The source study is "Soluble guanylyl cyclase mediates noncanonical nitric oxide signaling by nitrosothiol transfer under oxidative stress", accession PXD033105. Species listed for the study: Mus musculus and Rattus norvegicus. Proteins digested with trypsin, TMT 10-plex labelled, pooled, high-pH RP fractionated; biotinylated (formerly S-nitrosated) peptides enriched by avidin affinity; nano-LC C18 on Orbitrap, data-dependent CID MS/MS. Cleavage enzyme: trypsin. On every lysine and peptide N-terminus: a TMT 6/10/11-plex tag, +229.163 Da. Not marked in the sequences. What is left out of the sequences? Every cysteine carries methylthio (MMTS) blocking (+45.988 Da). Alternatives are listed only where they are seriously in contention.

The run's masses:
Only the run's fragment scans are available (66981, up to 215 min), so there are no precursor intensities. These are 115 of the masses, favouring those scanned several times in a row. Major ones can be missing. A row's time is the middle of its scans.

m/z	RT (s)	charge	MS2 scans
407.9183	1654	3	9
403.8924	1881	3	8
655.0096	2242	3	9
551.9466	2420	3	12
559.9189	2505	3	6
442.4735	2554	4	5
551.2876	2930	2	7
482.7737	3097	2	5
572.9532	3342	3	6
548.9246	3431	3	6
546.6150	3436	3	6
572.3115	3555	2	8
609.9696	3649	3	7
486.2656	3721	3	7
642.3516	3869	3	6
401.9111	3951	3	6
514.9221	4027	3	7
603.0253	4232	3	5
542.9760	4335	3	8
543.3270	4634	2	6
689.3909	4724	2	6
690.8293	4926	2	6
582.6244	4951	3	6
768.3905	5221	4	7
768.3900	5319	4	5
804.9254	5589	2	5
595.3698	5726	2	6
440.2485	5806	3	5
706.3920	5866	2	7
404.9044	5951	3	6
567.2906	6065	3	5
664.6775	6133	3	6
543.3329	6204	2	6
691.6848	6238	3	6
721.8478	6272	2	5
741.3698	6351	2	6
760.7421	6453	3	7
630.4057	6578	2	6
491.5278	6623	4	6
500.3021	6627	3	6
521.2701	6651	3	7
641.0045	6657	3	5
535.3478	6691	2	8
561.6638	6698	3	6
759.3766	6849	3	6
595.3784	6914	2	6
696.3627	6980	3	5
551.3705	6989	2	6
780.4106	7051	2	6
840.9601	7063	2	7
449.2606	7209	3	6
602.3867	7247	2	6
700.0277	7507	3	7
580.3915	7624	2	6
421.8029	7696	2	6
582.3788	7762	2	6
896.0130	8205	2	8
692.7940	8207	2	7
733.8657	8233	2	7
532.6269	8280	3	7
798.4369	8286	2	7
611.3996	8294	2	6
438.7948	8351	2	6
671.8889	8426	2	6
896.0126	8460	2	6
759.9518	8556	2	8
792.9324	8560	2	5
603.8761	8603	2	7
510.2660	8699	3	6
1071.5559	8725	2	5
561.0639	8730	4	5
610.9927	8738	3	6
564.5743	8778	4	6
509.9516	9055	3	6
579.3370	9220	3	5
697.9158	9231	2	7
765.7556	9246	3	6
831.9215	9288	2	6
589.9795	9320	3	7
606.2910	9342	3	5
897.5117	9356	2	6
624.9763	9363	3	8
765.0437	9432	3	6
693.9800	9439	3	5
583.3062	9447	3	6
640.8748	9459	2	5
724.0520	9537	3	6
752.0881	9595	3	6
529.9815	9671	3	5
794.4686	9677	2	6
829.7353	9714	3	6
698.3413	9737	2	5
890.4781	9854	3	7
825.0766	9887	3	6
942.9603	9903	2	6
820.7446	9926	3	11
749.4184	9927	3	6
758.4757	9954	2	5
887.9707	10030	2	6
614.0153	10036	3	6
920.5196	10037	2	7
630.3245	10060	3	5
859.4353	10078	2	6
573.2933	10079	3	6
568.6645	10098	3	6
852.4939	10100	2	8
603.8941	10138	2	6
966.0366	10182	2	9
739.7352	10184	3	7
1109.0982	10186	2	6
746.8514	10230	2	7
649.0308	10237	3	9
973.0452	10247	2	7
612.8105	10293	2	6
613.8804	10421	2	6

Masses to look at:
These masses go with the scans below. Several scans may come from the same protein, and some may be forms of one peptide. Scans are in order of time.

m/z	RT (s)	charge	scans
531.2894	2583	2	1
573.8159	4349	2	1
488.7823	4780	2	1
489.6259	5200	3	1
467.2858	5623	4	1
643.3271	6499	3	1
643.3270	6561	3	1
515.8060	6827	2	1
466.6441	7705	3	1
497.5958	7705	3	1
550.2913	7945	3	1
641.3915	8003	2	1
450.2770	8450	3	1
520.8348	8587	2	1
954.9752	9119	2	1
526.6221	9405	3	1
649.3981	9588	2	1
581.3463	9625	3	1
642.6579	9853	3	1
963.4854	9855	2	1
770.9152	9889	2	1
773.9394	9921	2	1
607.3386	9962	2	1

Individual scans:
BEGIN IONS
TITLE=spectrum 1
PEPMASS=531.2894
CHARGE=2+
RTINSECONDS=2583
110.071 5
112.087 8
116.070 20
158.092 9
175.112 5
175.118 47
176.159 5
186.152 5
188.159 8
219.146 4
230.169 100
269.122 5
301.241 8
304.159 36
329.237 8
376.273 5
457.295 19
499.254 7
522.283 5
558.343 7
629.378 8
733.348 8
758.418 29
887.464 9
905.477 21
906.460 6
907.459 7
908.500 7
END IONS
Match: VQTAEER
Chance of being right: 0.99
Other contenders: none
Protein: Alpha-ketoglutarate-dependent dioxygenase FTO (Fto, Q2A121, Rattus norvegicus)
Peak labels: 112.09 imm R-NH3, 158.09 y1-NH3, 175.12 y1, 230.17 cleaved tag, 301.24 a1, 304.16 y2, 329.24 b1, 457.30 b2, 522.28 precursor-H2O 2+, 558.34 b3, 629.38 b4, 733.35 y6, 758.42 b5, 887.46 b6

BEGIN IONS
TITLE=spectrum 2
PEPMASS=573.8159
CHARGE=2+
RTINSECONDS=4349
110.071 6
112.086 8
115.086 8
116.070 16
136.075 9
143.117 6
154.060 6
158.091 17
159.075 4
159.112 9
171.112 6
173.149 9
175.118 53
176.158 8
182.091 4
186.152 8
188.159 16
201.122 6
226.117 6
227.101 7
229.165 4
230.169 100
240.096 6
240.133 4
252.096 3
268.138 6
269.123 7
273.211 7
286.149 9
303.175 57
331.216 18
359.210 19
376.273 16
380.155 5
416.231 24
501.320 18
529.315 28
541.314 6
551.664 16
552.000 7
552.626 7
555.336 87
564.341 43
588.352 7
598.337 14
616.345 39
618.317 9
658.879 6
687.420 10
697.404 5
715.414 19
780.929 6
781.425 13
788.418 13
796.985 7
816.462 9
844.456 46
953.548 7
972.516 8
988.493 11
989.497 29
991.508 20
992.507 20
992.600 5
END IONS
Match: EGLSVEQR
Chance of being right: 0.99
Other contenders: none
Protein: Alpha-ketoglutarate-dependent dioxygenase FTO (Fto, Q2A121, Rattus norvegicus)
Peak labels: 112.09 imm R-NH3, 158.09 y1-NH3, 175.12 y1, 230.17 cleaved tag, 286.15 y2-NH3, 303.18 y2, 331.22 a1, 359.21 b1, 416.23 b2, 501.32 a3, 529.32 b3, 588.35 a4, 598.34 b4-H2O, 616.35 b4, 618.32 y5, 687.42 a5, 697.40 b5-H2O, 715.41 b5, 788.42 y7, 816.46 a6, 844.46 b6, 972.52 b7

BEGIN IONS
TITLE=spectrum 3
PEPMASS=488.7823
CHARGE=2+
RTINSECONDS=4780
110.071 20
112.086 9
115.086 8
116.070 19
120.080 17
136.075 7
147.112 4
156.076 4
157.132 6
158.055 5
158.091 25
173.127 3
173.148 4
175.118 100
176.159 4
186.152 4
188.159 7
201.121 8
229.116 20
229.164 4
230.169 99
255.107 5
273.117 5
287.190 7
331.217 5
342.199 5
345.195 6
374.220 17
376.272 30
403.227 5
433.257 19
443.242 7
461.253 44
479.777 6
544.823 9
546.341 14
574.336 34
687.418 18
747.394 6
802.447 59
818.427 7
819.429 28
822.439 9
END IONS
Match: GSSILDR
Chance of being right: 0.90
Other contenders: none
Protein: COP9 signalosome complex subunit 4 (Cops4, Q68FS2, Rattus norvegicus) (or a close relative)
Peak labels: 112.09 imm R-NH3, 158.09 y1-NH3, 173.13 int(SI-CO), 175.12 y1, 201.12 int(SI), 229.12 int(LD), 230.17 cleaved tag, 273.12 y2-NH3, 287.19 b1, 342.20 int(ILD), 374.22 b2, 403.23 y3, 433.26 a3, 443.24 b3-H2O, 461.25 b3, 479.78 precursor-H2O 2+, 546.34 a4, 574.34 b4, 687.42 b5, 802.45 b6

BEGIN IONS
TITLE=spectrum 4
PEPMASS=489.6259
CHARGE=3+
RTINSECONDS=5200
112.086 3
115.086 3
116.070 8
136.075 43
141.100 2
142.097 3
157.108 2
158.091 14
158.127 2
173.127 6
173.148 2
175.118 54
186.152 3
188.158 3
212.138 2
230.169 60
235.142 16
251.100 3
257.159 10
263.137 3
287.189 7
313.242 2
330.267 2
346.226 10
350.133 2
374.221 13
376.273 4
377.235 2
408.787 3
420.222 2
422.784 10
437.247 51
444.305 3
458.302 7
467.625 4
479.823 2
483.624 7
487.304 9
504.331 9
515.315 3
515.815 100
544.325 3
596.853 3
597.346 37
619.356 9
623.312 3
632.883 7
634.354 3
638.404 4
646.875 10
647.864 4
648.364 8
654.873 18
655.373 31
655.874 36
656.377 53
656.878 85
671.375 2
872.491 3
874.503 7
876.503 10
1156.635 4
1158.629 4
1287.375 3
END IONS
Match: GSLKADYVR
Chance of being right: 0.99
Other contenders: none
Protein: Myosin regulatory light chain 2, ventricular/cardiac muscle isoform (Myl2, P08733, Rattus norvegicus)
Peak labels: 112.09 imm R-NH3, 136.08 imm Y, 157.11 y1-H2O, 158.09 y1-NH3, 175.12 y1, 230.17 cleaved tag, 235.14 int(YV-CO), 257.16 y2-NH3, 263.14 int(YV), 287.19 b1, 346.23 a2, 350.13 int(ADY), 374.22 b2, 420.22 y3-NH3, 422.78 b4 2+, 437.25 y3, 458.30 b5 2+, 483.62 precursor-H2O 3+, 487.30 b3, 515.82 b6 2+, 544.33 int(KAD), 597.35 b7 2+, 623.31 y5, 646.88 b8 2+

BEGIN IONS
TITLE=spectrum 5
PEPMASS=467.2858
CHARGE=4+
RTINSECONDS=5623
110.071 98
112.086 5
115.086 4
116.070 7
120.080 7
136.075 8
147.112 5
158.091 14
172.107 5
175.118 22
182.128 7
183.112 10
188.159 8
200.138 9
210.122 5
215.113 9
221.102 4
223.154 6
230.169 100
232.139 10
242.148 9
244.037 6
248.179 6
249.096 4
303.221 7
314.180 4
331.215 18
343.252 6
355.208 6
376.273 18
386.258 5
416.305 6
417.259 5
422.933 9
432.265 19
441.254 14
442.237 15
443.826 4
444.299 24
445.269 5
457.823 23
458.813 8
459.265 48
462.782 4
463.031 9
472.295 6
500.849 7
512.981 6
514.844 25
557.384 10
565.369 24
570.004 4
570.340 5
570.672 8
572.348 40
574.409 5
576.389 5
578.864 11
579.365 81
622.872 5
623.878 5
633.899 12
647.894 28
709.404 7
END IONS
Match: TLLKNEHIQVGR
Chance of being right: 0.99
Other contenders: none
Protein: DnaJ homolog subfamily C member 10 (Dnajc10, Q498R3, Rattus norvegicus)
Peak labels: 110.07 imm H, 112.09 imm R-NH3, 158.09 y1-NH3, 175.12 y1, 215.11 y2-NH3, 230.17 cleaved tag, 232.14 y2, 242.15 int(IQ), 303.22 a1, 314.18 y3-NH3, 331.22 b1, 355.21 y6 2+, 416.31 a2, 432.27 b7 3+, 441.25 y4-H2O, 442.24 y4-NH3, 444.30 b2, 457.82 b4 2+, 459.27 y4, 462.78 precursor-H2O 4+, 463.03 precursor-NH3 4+, 514.84 b5 2+, 557.38 b3, 572.35 y5, 579.37 b6 2+, 647.89 b7 2+, 709.40 y6

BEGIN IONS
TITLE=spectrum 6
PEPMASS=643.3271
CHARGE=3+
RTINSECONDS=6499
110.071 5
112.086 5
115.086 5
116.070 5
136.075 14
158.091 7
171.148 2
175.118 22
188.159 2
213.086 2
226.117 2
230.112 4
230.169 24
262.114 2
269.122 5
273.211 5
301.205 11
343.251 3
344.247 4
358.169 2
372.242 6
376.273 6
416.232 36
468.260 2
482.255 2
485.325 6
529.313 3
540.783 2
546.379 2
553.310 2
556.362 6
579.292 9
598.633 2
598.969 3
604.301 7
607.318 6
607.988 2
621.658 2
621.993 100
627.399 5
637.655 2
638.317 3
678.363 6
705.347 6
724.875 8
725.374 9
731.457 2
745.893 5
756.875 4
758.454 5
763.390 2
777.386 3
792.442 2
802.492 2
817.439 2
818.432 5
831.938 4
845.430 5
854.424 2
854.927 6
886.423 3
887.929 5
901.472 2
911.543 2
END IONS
Match: ADYVREM(ox)LTTQAER
Chance of being right: 0.99
Other contenders: none
Protein: Myosin regulatory light chain 2, ventricular/cardiac muscle isoform (Myl2, P08733, Rattus norvegicus)
Peak labels: 112.09 imm R-NH3, 136.08 imm Y, 158.09 y1-NH3, 175.12 y1, 230.17 cleaved tag, 273.21 a1, 301.21 b1, 358.17 y3-NH3, 416.23 b2, 482.26 b6 2+, 579.29 b3, 604.30 y5, 621.99 precursor-CH4SO 3+, 637.66 precursor-NH3 3+, 678.36 b4, 705.35 y6, 724.88 y12-CH4SO 2+, 725.37 y12-CH4SO 2+ isotope, 756.88 y12 2+, 777.39 b11 2+, 817.44 b5-NH3, 818.43 y7, 901.47 y8-CH4SO
Probable co-eluting peptide: AAIAAAAAAK, charge 2, m/z 643.91; its peaks: 372.24 b2, 376.27 y1, 485.33 b3, 556.36 b4, 627.40 b5, 731.46 y6, 802.49 y7, 911.54 b9

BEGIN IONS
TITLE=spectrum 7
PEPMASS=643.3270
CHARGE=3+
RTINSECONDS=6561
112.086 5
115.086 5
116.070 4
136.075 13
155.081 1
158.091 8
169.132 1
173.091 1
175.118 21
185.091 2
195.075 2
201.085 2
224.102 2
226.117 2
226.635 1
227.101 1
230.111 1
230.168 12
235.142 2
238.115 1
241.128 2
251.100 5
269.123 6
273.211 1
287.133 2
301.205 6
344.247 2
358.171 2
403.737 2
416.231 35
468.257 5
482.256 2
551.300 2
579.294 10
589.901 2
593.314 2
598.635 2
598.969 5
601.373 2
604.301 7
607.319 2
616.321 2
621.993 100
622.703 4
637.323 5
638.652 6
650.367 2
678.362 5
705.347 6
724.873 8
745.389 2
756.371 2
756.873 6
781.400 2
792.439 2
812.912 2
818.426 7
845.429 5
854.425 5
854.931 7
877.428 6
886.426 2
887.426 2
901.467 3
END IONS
The same precursor as scan 6. Recurring here: scan 6's b3, b4, b6 2+, y1, y5, y6, y7 and y12 2+.
Match: ADYVREM(ox)LTTQAER
Chance of being right: 0.99
Other contenders: none
Protein: Myosin regulatory light chain 2, ventricular/cardiac muscle isoform (Myl2, P08733, Rattus norvegicus)
Peak labels: 112.09 imm R-NH3, 136.08 imm Y, 158.09 y1-NH3, 175.12 y1, 230.17 cleaved tag, 273.21 a1, 287.13 y2-NH3, 301.21 b1, 358.17 y3-NH3, 416.23 b2, 482.26 b6 2+, 551.30 a3, 579.29 b3, 604.30 y5, 621.99 precursor-CH4SO 3+, 637.32 precursor-H2O 3+, 650.37 a4, 678.36 b4, 705.35 y6, 724.87 y12-CH4SO 2+, 756.87 y12 2+, 812.91 b12 2+, 818.43 y7, 877.43 b13 2+, 901.47 y8-CH4SO

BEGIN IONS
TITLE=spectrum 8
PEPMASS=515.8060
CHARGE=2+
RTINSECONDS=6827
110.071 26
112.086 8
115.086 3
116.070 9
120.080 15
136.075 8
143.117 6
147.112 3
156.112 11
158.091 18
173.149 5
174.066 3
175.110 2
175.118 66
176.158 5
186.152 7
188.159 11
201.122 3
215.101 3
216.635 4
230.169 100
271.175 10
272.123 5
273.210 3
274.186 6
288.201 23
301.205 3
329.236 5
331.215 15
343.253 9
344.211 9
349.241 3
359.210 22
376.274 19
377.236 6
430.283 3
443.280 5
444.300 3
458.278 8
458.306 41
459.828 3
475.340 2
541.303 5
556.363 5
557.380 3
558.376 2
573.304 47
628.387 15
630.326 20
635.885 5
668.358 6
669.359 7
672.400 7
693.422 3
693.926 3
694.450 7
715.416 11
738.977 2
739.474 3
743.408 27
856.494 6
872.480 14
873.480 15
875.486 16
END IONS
Match: EVDGLLR
Chance of being right: 0.70
Other contenders: none
Protein: DnaJ homolog subfamily C member 10 (Dnajc10, Q498R3, Rattus norvegicus) (or a close relative), if the peptide is right
Peak labels: 112.09 imm R-NH3, 158.09 y1-NH3, 175.12 y1, 215.10 int(VD), 230.17 cleaved tag, 271.18 y2-NH3, 272.12 int(VDG), 288.20 y2, 331.22 a1, 359.21 b1, 430.28 a2, 458.28 b2, 458.31 y4, 573.30 b3, 630.33 b4, 672.40 y6, 715.42 a5, 743.41 b5, 856.49 b6

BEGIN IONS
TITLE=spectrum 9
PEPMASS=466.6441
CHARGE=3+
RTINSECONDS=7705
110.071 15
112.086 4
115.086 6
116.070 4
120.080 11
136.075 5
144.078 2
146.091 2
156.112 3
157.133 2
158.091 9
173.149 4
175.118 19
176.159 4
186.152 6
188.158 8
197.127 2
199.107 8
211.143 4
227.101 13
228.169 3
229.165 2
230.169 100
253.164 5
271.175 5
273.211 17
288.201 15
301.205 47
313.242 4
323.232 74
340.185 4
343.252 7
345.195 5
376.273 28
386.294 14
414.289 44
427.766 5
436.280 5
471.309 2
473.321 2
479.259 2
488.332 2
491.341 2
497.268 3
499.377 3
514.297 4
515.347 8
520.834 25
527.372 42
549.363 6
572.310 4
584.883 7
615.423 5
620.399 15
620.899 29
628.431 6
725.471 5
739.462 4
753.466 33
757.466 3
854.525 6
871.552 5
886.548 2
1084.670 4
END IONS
Match: ALLPELRK
Chance of being right: 0.99
Other contenders: none
Protein: DnaJ homolog subfamily C member 10 (Dnajc10, Q498R3, Rattus norvegicus)
Peak labels: 112.09 imm R-NH3, 199.11 int(PE-CO), 211.14 int(LP), 227.10 int(PE), 230.17 cleaved tag, 273.21 a1, 301.21 b1, 323.23 y3 2+, 340.19 int(LPE), 376.27 y1, 386.29 a2, 414.29 b2, 427.77 y5-NH3 2+, 436.28 y5 2+, 499.38 a3, 515.35 y2-NH3, 527.37 b3, 549.36 y7 2+, 628.43 y3-NH3, 725.47 a5, 753.47 b5, 757.47 y4-NH3, 854.53 y5-NH3, 871.55 y5

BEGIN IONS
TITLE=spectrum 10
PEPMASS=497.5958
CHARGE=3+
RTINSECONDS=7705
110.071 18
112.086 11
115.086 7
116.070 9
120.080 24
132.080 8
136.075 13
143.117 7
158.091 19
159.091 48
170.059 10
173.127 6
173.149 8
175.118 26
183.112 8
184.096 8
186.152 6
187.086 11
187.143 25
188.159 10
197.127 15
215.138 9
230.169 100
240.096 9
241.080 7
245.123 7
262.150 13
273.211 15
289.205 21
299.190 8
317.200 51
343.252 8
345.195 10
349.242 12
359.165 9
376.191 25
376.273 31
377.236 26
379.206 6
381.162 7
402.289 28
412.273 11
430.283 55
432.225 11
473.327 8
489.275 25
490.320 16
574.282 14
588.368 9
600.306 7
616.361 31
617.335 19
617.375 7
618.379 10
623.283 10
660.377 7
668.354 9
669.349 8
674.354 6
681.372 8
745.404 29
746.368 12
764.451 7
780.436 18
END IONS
Match: SIWEEQINSR
Chance of being right: 0.99
Other contenders: none
Protein: DnaJ homolog subfamily C member 10 (Dnajc10, Q498R3, Rattus norvegicus)
Peak labels: 112.09 imm R-NH3, 158.09 y1-NH3, 159.09 imm W, 175.12 y1, 230.17 cleaved tag, 245.12 y2-NH3, 262.15 y2, 289.21 a1, 317.20 b1, 359.17 y3-NH3, 376.19 y3, 402.29 a2, 412.27 b2-H2O, 430.28 b2, 489.28 y4, 588.37 a3, 600.31 y5-NH3, 616.36 b3, 617.34 y5, 745.40 b4, 746.37 y6

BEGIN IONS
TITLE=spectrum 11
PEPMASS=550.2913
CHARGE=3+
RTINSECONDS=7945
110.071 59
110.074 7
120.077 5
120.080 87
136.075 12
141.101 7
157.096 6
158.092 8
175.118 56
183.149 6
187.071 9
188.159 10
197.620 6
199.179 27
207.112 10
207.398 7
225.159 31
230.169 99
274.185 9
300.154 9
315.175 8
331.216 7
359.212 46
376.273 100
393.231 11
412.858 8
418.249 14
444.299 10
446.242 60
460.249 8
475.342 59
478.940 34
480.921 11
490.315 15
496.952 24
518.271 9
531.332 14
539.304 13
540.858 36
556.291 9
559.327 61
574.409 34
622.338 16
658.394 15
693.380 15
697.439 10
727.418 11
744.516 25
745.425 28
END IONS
Match: ESLVSFAM(ox)QHVR
Chance of being right: 0.99
Other contenders: none
Protein: DnaJ homolog subfamily C member 10 (Dnajc10, Q498R3, Rattus norvegicus)
Peak labels: 110.07 imm H, 120.08 imm F, 158.09 y1-NH3, 175.12 y1, 230.17 cleaved tag, 274.19 y2, 331.22 a1, 359.21 b1, 393.23 y3-H2O, 418.25 a2, 446.24 b2, 531.33 a3, 539.30 y4, 559.33 b3, 622.34 y5-CH4SO, 658.39 b4, 693.38 y6-CH4SO, 727.42 b5-H2O, 745.43 b5

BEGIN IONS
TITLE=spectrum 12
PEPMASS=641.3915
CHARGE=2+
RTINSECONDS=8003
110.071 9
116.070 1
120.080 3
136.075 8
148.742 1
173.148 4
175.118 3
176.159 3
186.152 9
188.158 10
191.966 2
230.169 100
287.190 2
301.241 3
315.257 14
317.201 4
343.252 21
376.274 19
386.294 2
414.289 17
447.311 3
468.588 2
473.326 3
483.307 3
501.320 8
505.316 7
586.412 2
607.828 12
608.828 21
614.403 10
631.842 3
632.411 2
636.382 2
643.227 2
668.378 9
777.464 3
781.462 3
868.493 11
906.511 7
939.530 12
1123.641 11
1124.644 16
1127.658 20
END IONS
Match: LASIYEK
Chance of being right: 0.98
Other contenders: none
Protein: COP9 signalosome complex subunit 4 (Cops4, Q68FS2, Rattus norvegicus) (or a close relative)
Peak labels: 136.08 imm Y, 230.17 cleaved tag, 315.26 a1, 343.25 b1, 376.27 y1, 386.29 a2, 414.29 b2, 473.33 a3, 483.31 b3-H2O, 501.32 b3, 505.32 y2, 586.41 a4, 614.40 b4, 668.38 y3, 777.46 b5, 781.46 y4, 868.49 y5, 906.51 b6, 939.53 y6

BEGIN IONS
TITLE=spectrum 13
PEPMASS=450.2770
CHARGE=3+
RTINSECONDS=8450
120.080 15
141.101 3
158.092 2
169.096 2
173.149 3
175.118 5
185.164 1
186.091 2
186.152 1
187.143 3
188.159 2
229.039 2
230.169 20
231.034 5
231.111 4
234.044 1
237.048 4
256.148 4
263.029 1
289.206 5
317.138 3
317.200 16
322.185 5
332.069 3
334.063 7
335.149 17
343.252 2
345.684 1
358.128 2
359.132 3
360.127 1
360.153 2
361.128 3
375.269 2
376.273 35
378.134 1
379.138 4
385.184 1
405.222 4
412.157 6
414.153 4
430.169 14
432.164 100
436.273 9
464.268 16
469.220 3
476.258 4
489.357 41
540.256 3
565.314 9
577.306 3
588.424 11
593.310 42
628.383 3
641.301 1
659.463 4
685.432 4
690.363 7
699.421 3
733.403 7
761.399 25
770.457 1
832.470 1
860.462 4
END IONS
Match: SFEPAVLK
Chance of being right: 0.99
Other contenders: none
Protein: Alpha-ketoglutarate-dependent dioxygenase FTO (Fto, Q2A121, Rattus norvegicus)
Peak labels: 120.08 imm F, 141.10 int(PA-CO), 169.10 int(PA), 230.17 cleaved tag, 289.21 a1, 317.20 b1, 376.27 y1, 436.27 a2, 464.27 b2, 489.36 y2, 565.31 a3, 588.42 y3, 593.31 b3, 659.46 y4, 690.36 b4, 733.40 a5, 761.40 b5, 832.47 a6, 860.46 b6

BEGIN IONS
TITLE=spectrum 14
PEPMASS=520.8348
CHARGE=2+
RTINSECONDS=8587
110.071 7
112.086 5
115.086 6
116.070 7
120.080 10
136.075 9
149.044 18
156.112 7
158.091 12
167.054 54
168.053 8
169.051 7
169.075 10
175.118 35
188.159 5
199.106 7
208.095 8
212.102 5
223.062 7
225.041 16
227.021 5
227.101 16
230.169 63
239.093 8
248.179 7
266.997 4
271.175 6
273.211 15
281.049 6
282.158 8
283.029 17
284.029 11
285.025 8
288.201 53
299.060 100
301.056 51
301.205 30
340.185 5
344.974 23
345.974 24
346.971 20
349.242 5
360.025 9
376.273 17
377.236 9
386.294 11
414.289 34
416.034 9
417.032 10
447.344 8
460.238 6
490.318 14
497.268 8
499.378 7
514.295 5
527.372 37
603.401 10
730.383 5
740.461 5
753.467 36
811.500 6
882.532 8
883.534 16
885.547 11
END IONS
Match: ALLPELR
Chance of being right: 0.35
Other contenders: AIIPELR 0.10
The sequence fits with Ile and with Leu.
Protein: DnaJ homolog subfamily C member 10 (Dnajc10, Q498R3, Rattus norvegicus) (or a close relative), if the peptide is right
Peak labels for the leading candidate: 112.09 imm R-NH3, 158.09 y1-NH3, 175.12 y1, 230.17 cleaved tag, 271.18 y2-NH3, 273.21 a1, 288.20 y2, 301.21 b1, 340.19 int(LPE), 386.29 a2, 414.29 b2, 497.27 y4-NH3, 499.38 a3, 514.30 y4, 527.37 b3, 740.46 y6, 753.47 b5

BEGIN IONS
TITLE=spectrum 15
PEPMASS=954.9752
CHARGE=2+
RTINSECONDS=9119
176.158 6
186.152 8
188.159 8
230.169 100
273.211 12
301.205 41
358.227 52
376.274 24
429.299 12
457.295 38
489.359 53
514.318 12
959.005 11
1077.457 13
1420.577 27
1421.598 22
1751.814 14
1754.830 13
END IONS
Match: AGVGPSCDDEVDLK
Chance of being right: 0.99
Other contenders: none
Protein: Alpha-ketoglutarate-dependent dioxygenase FTO (Fto, Q2A121, Rattus norvegicus)
Peak labels: 230.17 cleaved tag, 273.21 a1, 301.21 b1, 358.23 b2, 376.27 y1, 429.30 a3, 457.30 b3, 489.36 y2, 514.32 b4, 1077.46 b9, 1420.58 b12

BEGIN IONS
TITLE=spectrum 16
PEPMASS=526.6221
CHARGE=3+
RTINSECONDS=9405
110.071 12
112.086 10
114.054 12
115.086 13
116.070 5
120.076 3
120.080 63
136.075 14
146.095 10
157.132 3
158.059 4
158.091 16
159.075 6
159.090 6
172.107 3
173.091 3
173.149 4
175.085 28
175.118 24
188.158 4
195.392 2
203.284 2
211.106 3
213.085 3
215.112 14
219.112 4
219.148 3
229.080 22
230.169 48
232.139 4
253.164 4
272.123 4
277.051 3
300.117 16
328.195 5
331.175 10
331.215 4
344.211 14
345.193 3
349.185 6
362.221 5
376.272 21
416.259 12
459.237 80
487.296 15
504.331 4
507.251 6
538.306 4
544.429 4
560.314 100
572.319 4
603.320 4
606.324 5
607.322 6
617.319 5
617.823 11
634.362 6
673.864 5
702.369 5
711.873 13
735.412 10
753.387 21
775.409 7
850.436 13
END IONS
Match: NDLRDTFAALGR
Chance of being right: 0.99
Other contenders: none
Protein: Myosin regulatory light chain 2, ventricular/cardiac muscle isoform (Myl2, P08733, Rattus norvegicus)
Peak labels: 112.09 imm R-NH3, 120.08 imm F, 158.09 y1-NH3, 175.12 y1, 215.11 y2-NH3, 219.11 int(FA), 230.17 cleaved tag, 232.14 y2, 328.20 y3-NH3, 344.21 b1, 416.26 y4, 459.24 b2, 487.30 y5, 560.31 y10 2+, 572.32 b3, 617.32 b9 2+, 617.82 y11 2+, 634.36 y6, 673.86 b10 2+, 702.37 b11 2+, 735.41 y7, 850.44 y8

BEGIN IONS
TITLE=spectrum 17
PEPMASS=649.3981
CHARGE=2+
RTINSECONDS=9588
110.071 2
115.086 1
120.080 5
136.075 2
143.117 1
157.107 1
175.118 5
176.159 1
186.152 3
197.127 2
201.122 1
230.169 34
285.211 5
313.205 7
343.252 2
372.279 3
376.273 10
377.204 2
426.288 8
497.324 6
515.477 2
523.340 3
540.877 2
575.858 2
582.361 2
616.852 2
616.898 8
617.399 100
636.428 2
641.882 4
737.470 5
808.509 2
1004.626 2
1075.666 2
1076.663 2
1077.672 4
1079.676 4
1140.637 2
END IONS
Match: M(ox)LATLFK
Chance of being right: 0.90
Other contenders: none
Protein: COP9 signalosome complex subunit 4 (Cops4, Q68FS2, Rattus norvegicus)
Peak labels: 120.08 imm F, 230.17 cleaved tag, 376.27 y1, 377.20 b1, 426.29 b2-CH4SO, 497.32 b3-CH4SO, 523.34 y2, 617.40 precursor-CH4SO 2+, 636.43 y3, 737.47 y4, 808.51 y5

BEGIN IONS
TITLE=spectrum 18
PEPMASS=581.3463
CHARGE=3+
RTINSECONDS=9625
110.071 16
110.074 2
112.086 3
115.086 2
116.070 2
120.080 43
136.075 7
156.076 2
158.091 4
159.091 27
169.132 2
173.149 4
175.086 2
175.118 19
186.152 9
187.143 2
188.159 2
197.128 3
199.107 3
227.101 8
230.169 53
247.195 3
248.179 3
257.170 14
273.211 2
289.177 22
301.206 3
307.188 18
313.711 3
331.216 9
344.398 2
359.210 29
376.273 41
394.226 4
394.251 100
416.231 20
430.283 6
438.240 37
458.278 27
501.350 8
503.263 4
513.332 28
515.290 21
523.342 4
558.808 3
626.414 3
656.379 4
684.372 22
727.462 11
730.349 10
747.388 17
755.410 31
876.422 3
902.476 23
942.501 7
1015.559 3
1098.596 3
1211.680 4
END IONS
Match: EVPEAFLTLHK
Chance of being right: 0.99
Other contenders: none
Protein: Alpha-ketoglutarate-dependent dioxygenase FTO (Fto, Q2A121, Rattus norvegicus)
Peak labels: 110.07 imm H, 120.08 imm F, 169.13 int(VP-CO), 197.13 int(VP), 199.11 int(PE-CO), 227.10 int(PE), 230.17 cleaved tag, 257.17 y2 2+, 313.71 y3 2+, 331.22 a1, 359.21 b1, 376.27 y1, 430.28 a2, 458.28 b2, 513.33 y2, 626.41 y3, 656.38 a4, 684.37 b4, 727.46 y4, 755.41 b5, 902.48 b6, 1015.56 b7, 1098.60 b8-H2O, 1211.68 b9-H2O

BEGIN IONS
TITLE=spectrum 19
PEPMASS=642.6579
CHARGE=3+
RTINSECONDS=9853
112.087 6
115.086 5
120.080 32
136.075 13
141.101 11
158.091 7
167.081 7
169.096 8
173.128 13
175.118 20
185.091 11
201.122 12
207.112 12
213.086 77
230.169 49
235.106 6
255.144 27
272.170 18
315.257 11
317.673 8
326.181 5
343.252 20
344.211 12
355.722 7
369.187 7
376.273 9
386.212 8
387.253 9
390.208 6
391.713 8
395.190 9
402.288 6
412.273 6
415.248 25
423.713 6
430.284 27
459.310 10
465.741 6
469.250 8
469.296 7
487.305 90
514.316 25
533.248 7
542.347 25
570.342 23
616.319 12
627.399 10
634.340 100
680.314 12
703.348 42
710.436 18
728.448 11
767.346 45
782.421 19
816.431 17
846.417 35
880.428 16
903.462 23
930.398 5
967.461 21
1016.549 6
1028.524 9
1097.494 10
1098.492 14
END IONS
Match: LSGM(ox)PDLSLSFM(ox)NPR
Chance of being right: 0.99
Other contenders: none
Protein: AP-3 complex subunit mu-1 (Ap3m1, P53676, Rattus norvegicus)
Peak labels: 112.09 imm R-NH3, 120.08 imm F, 158.09 y1-NH3, 173.13 int(LS-CO), 175.12 y1, 185.09 int(PD-CO), 201.12 int(LS), 207.11 int(SF-CO), 213.09 int(PD), 230.17 cleaved tag, 235.11 int(SF), 255.14 y2-NH3, 272.17 y2, 315.26 a1, 343.25 b1, 369.19 y3-NH3, 386.21 y3, 402.29 a2, 412.27 b2-H2O, 430.28 b2, 459.31 a3, 469.25 y4-CH4SO, 469.30 b3-H2O, 487.31 b3, 533.25 y4, 570.34 b4-CH4SO, 616.32 y5-CH4SO, 634.34 b4, 680.31 y5, 703.35 y6-CH4SO, 767.35 y6, 782.42 b6-CH4SO, 816.43 y7-CH4SO, 846.42 b6, 880.43 y7, 903.46 y8-CH4SO, 967.46 y8, 1016.55 y9-CH4SO, 1028.52 b8-H2O
Probable co-eluting peptide: NAVITVPAYFNDSQR, charge 3, m/z 642.01; its peaks: 390.21 y3, 415.25 b2, 514.32 b3, 627.40 b4, 728.45 b5, 1097.49 y9

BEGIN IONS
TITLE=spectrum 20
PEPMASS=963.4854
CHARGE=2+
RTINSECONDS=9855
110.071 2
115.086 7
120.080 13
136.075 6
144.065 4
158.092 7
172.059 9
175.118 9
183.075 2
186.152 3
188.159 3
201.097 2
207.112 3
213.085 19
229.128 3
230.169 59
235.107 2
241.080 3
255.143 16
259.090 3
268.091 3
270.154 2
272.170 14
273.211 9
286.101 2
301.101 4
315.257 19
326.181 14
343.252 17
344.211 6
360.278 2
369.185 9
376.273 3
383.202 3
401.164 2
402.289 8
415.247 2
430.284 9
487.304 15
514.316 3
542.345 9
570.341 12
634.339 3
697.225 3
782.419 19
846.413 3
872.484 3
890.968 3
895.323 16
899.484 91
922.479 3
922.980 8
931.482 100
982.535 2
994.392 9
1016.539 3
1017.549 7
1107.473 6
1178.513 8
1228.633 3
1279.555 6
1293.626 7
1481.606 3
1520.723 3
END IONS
Same neutral mass as scan 19, in a different charge state and at about the same time. Shared peaks include that scan's b1, b2, b3, b4, b6, y1 and y2.
Match: LSGM(ox)PDLSLSFM(ox)NPR
Chance of being right: 0.99
Other contenders: none
Protein: AP-3 complex subunit mu-1 (Ap3m1, P53676, Rattus norvegicus)
Peak labels: 120.08 imm F, 158.09 y1-NH3, 175.12 y1, 230.17 cleaved tag, 255.14 y2-NH3, 272.17 y2, 315.26 a1, 343.25 b1, 369.19 y3-NH3, 402.29 a2, 430.28 b2, 487.30 b3, 570.34 b4-CH4SO, 634.34 b4, 782.42 b6-CH4SO, 846.41 b6, 931.48 precursor-CH4SO 2+, 982.54 b8-CH4SO, 1016.54 y9-CH4SO, 1228.63 b10-H2O

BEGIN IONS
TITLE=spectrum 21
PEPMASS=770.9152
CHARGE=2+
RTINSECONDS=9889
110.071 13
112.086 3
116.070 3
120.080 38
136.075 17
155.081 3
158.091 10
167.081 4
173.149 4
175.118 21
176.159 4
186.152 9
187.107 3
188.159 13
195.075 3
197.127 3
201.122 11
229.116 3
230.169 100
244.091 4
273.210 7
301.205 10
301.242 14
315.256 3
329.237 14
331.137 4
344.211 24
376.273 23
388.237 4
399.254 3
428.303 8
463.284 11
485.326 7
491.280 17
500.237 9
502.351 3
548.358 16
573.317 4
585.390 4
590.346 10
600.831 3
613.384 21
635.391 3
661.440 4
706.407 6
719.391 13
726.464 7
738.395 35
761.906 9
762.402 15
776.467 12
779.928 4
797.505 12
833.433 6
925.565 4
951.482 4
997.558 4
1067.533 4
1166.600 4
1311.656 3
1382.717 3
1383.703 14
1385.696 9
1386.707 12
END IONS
Match: NFVENFSVISR
Chance of being right: 0.99
Other contenders: none
Protein: Elongator complex protein 2 (Elp2, Q496Z0, Rattus norvegicus)
Peak labels: 112.09 imm R-NH3, 120.08 imm F, 158.09 y1-NH3, 175.12 y1, 230.17 cleaved tag, 344.21 b1, 463.28 a2, 491.28 b2, 573.32 b3-NH3, 590.35 b3, 719.39 b4, 761.91 precursor-H2O 2+, 762.40 precursor-NH3 2+, 833.43 b5, 951.48 y8, 1067.53 b7, 1166.60 b8

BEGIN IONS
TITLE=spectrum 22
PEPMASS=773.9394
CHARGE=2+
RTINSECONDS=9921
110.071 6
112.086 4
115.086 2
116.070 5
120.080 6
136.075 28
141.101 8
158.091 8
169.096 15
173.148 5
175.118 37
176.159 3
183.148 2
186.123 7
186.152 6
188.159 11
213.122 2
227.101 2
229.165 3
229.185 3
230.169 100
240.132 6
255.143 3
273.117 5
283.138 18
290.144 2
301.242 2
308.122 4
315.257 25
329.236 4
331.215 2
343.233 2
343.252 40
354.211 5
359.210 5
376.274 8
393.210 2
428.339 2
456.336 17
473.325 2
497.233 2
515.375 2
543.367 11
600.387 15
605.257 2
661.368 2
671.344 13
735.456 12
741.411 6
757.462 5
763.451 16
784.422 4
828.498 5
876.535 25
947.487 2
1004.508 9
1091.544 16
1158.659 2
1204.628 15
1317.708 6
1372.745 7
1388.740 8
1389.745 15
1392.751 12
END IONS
Match: LLSGYLPANVDR
Chance of being right: 0.99
Other contenders: none
Protein: TBC1 domain family member 22A (Tbc1d22a, Q8R5A6, Mus musculus)
Peak labels: 112.09 imm R-NH3, 136.08 imm Y, 141.10 int(PA-CO), 158.09 y1-NH3, 169.10 int(PA), 175.12 y1, 230.17 cleaved tag, 273.12 y2-NH3, 283.14 int(PAN), 290.14 y2, 308.12 int(SGY), 315.26 a1, 343.25 b1, 428.34 a2, 456.34 b2, 497.23 int(PANVD), 515.38 a3, 543.37 b3, 600.39 b4, 671.34 y6, 735.46 a5, 763.45 b5, 784.42 y7, 876.54 b6, 947.49 y8, 1004.51 y9, 1091.54 y10, 1158.66 b9, 1204.63 y11

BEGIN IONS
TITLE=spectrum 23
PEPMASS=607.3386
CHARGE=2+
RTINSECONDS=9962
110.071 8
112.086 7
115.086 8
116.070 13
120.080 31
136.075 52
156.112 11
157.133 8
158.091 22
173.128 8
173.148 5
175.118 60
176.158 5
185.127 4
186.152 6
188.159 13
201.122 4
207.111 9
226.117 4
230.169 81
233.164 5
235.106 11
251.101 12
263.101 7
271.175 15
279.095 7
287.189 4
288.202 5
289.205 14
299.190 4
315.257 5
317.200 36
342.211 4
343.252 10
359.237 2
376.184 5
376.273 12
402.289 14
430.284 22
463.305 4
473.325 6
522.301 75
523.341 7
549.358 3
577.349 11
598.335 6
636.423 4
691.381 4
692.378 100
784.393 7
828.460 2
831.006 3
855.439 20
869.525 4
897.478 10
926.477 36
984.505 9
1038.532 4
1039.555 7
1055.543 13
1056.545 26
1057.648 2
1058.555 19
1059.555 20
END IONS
Match: SIFDYALR
Chance of being right: 0.99
Other contenders: none
Protein: Phosphoinositide 3-kinase regulatory subunit 4 (Pik3r4, P0C0R5, Rattus norvegicus)
Peak labels: 112.09 imm R-NH3, 120.08 imm F, 136.08 imm Y, 157.13 int(AL-CO), 158.09 y1-NH3, 175.12 y1, 185.13 int(AL), 207.11 int(YA-CO), 230.17 cleaved tag, 235.11 int(YA), 251.10 int(DY-CO), 263.10 int(FD), 271.18 y2-NH3, 279.10 int(DY), 288.20 y2, 289.21 a1, 317.20 b1, 342.21 y3-NH3, 359.24 y3, 376.18 int(IFD), 402.29 a2, 430.28 b2, 522.30 y4, 549.36 a3, 577.35 b3, 598.34 precursor-H2O 2+, 692.38 b4, 784.39 y6, 855.44 b5, 897.48 y7, 926.48 b6, 1039.56 b7

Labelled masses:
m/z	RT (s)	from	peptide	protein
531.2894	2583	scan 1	VQTAEER	Fto
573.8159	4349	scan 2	EGLSVEQR	Fto
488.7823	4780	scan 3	GSSILDR	Cops4 (or a close relative)
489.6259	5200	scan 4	GSLKADYVR	Myl2
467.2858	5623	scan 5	TLLKNEHIQVGR	Dnajc10
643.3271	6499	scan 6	ADYVREM(ox)LTTQAER	Myl2
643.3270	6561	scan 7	ADYVREM(ox)LTTQAER	Myl2
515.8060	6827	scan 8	EVDGLLR (uncertain)	Dnajc10 (or a close relative), if the peptide is right
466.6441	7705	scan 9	ALLPELRK	Dnajc10
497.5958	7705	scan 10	SIWEEQINSR	Dnajc10
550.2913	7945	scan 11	ESLVSFAM(ox)QHVR	Dnajc10
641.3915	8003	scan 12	LASIYEK	Cops4 (or a close relative)
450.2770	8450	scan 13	SFEPAVLK	Fto
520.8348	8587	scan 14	ALLPELR (only a guess)	Dnajc10 (or a close relative), if the peptide is right
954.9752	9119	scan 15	AGVGPSCDDEVDLK	Fto
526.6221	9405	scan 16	NDLRDTFAALGR	Myl2
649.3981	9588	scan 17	M(ox)LATLFK	Cops4
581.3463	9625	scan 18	EVPEAFLTLHK	Fto
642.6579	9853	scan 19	LSGM(ox)PDLSLSFM(ox)NPR	Ap3m1
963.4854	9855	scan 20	LSGM(ox)PDLSLSFM(ox)NPR	Ap3m1
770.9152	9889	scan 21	NFVENFSVISR	Elp2
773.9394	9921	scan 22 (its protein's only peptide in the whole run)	LLSGYLPANVDR	Tbc1d22a (rests on one peptide)
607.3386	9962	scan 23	SIFDYALR	Pik3r4

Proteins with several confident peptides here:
- Scans 1, 2, 13, 15 and 18: 5 peptides of Alpha-ketoglutarate-dependent dioxygenase FTO (Fto, Q2A121, Rattus norvegicus). These scans cover residues 4-10, 64-74, 178-191, 355-362 and 421-428 of its 502 residues.
- Scans 3, 12 and 17: 3 peptides of COP9 signalosome complex subunit 4 (Cops4, Q68FS2, Rattus norvegicus). These scans cover residues 110-116, 245-251 and 296-302 of its 406 residues. 2 of the peptides could also come from a close relative.
- Scans 4, 6, 7 and 16: 3 peptides of Myosin regulatory light chain 2, ventricular/cardiac muscle isoform (Myl2, P08733, Rattus norvegicus). These scans cover residues 47-58 and 112-129 of its 166 residues.
- Scans 5, 9, 10 and 11: 4 peptides of DnaJ homolog subfamily C member 10 (Dnajc10, Q498R3, Rattus norvegicus). These scans cover residues 223-234, 389-400, 485-492 and 757-766 of its 793 residues. Scans 8 and 14 may belong here too.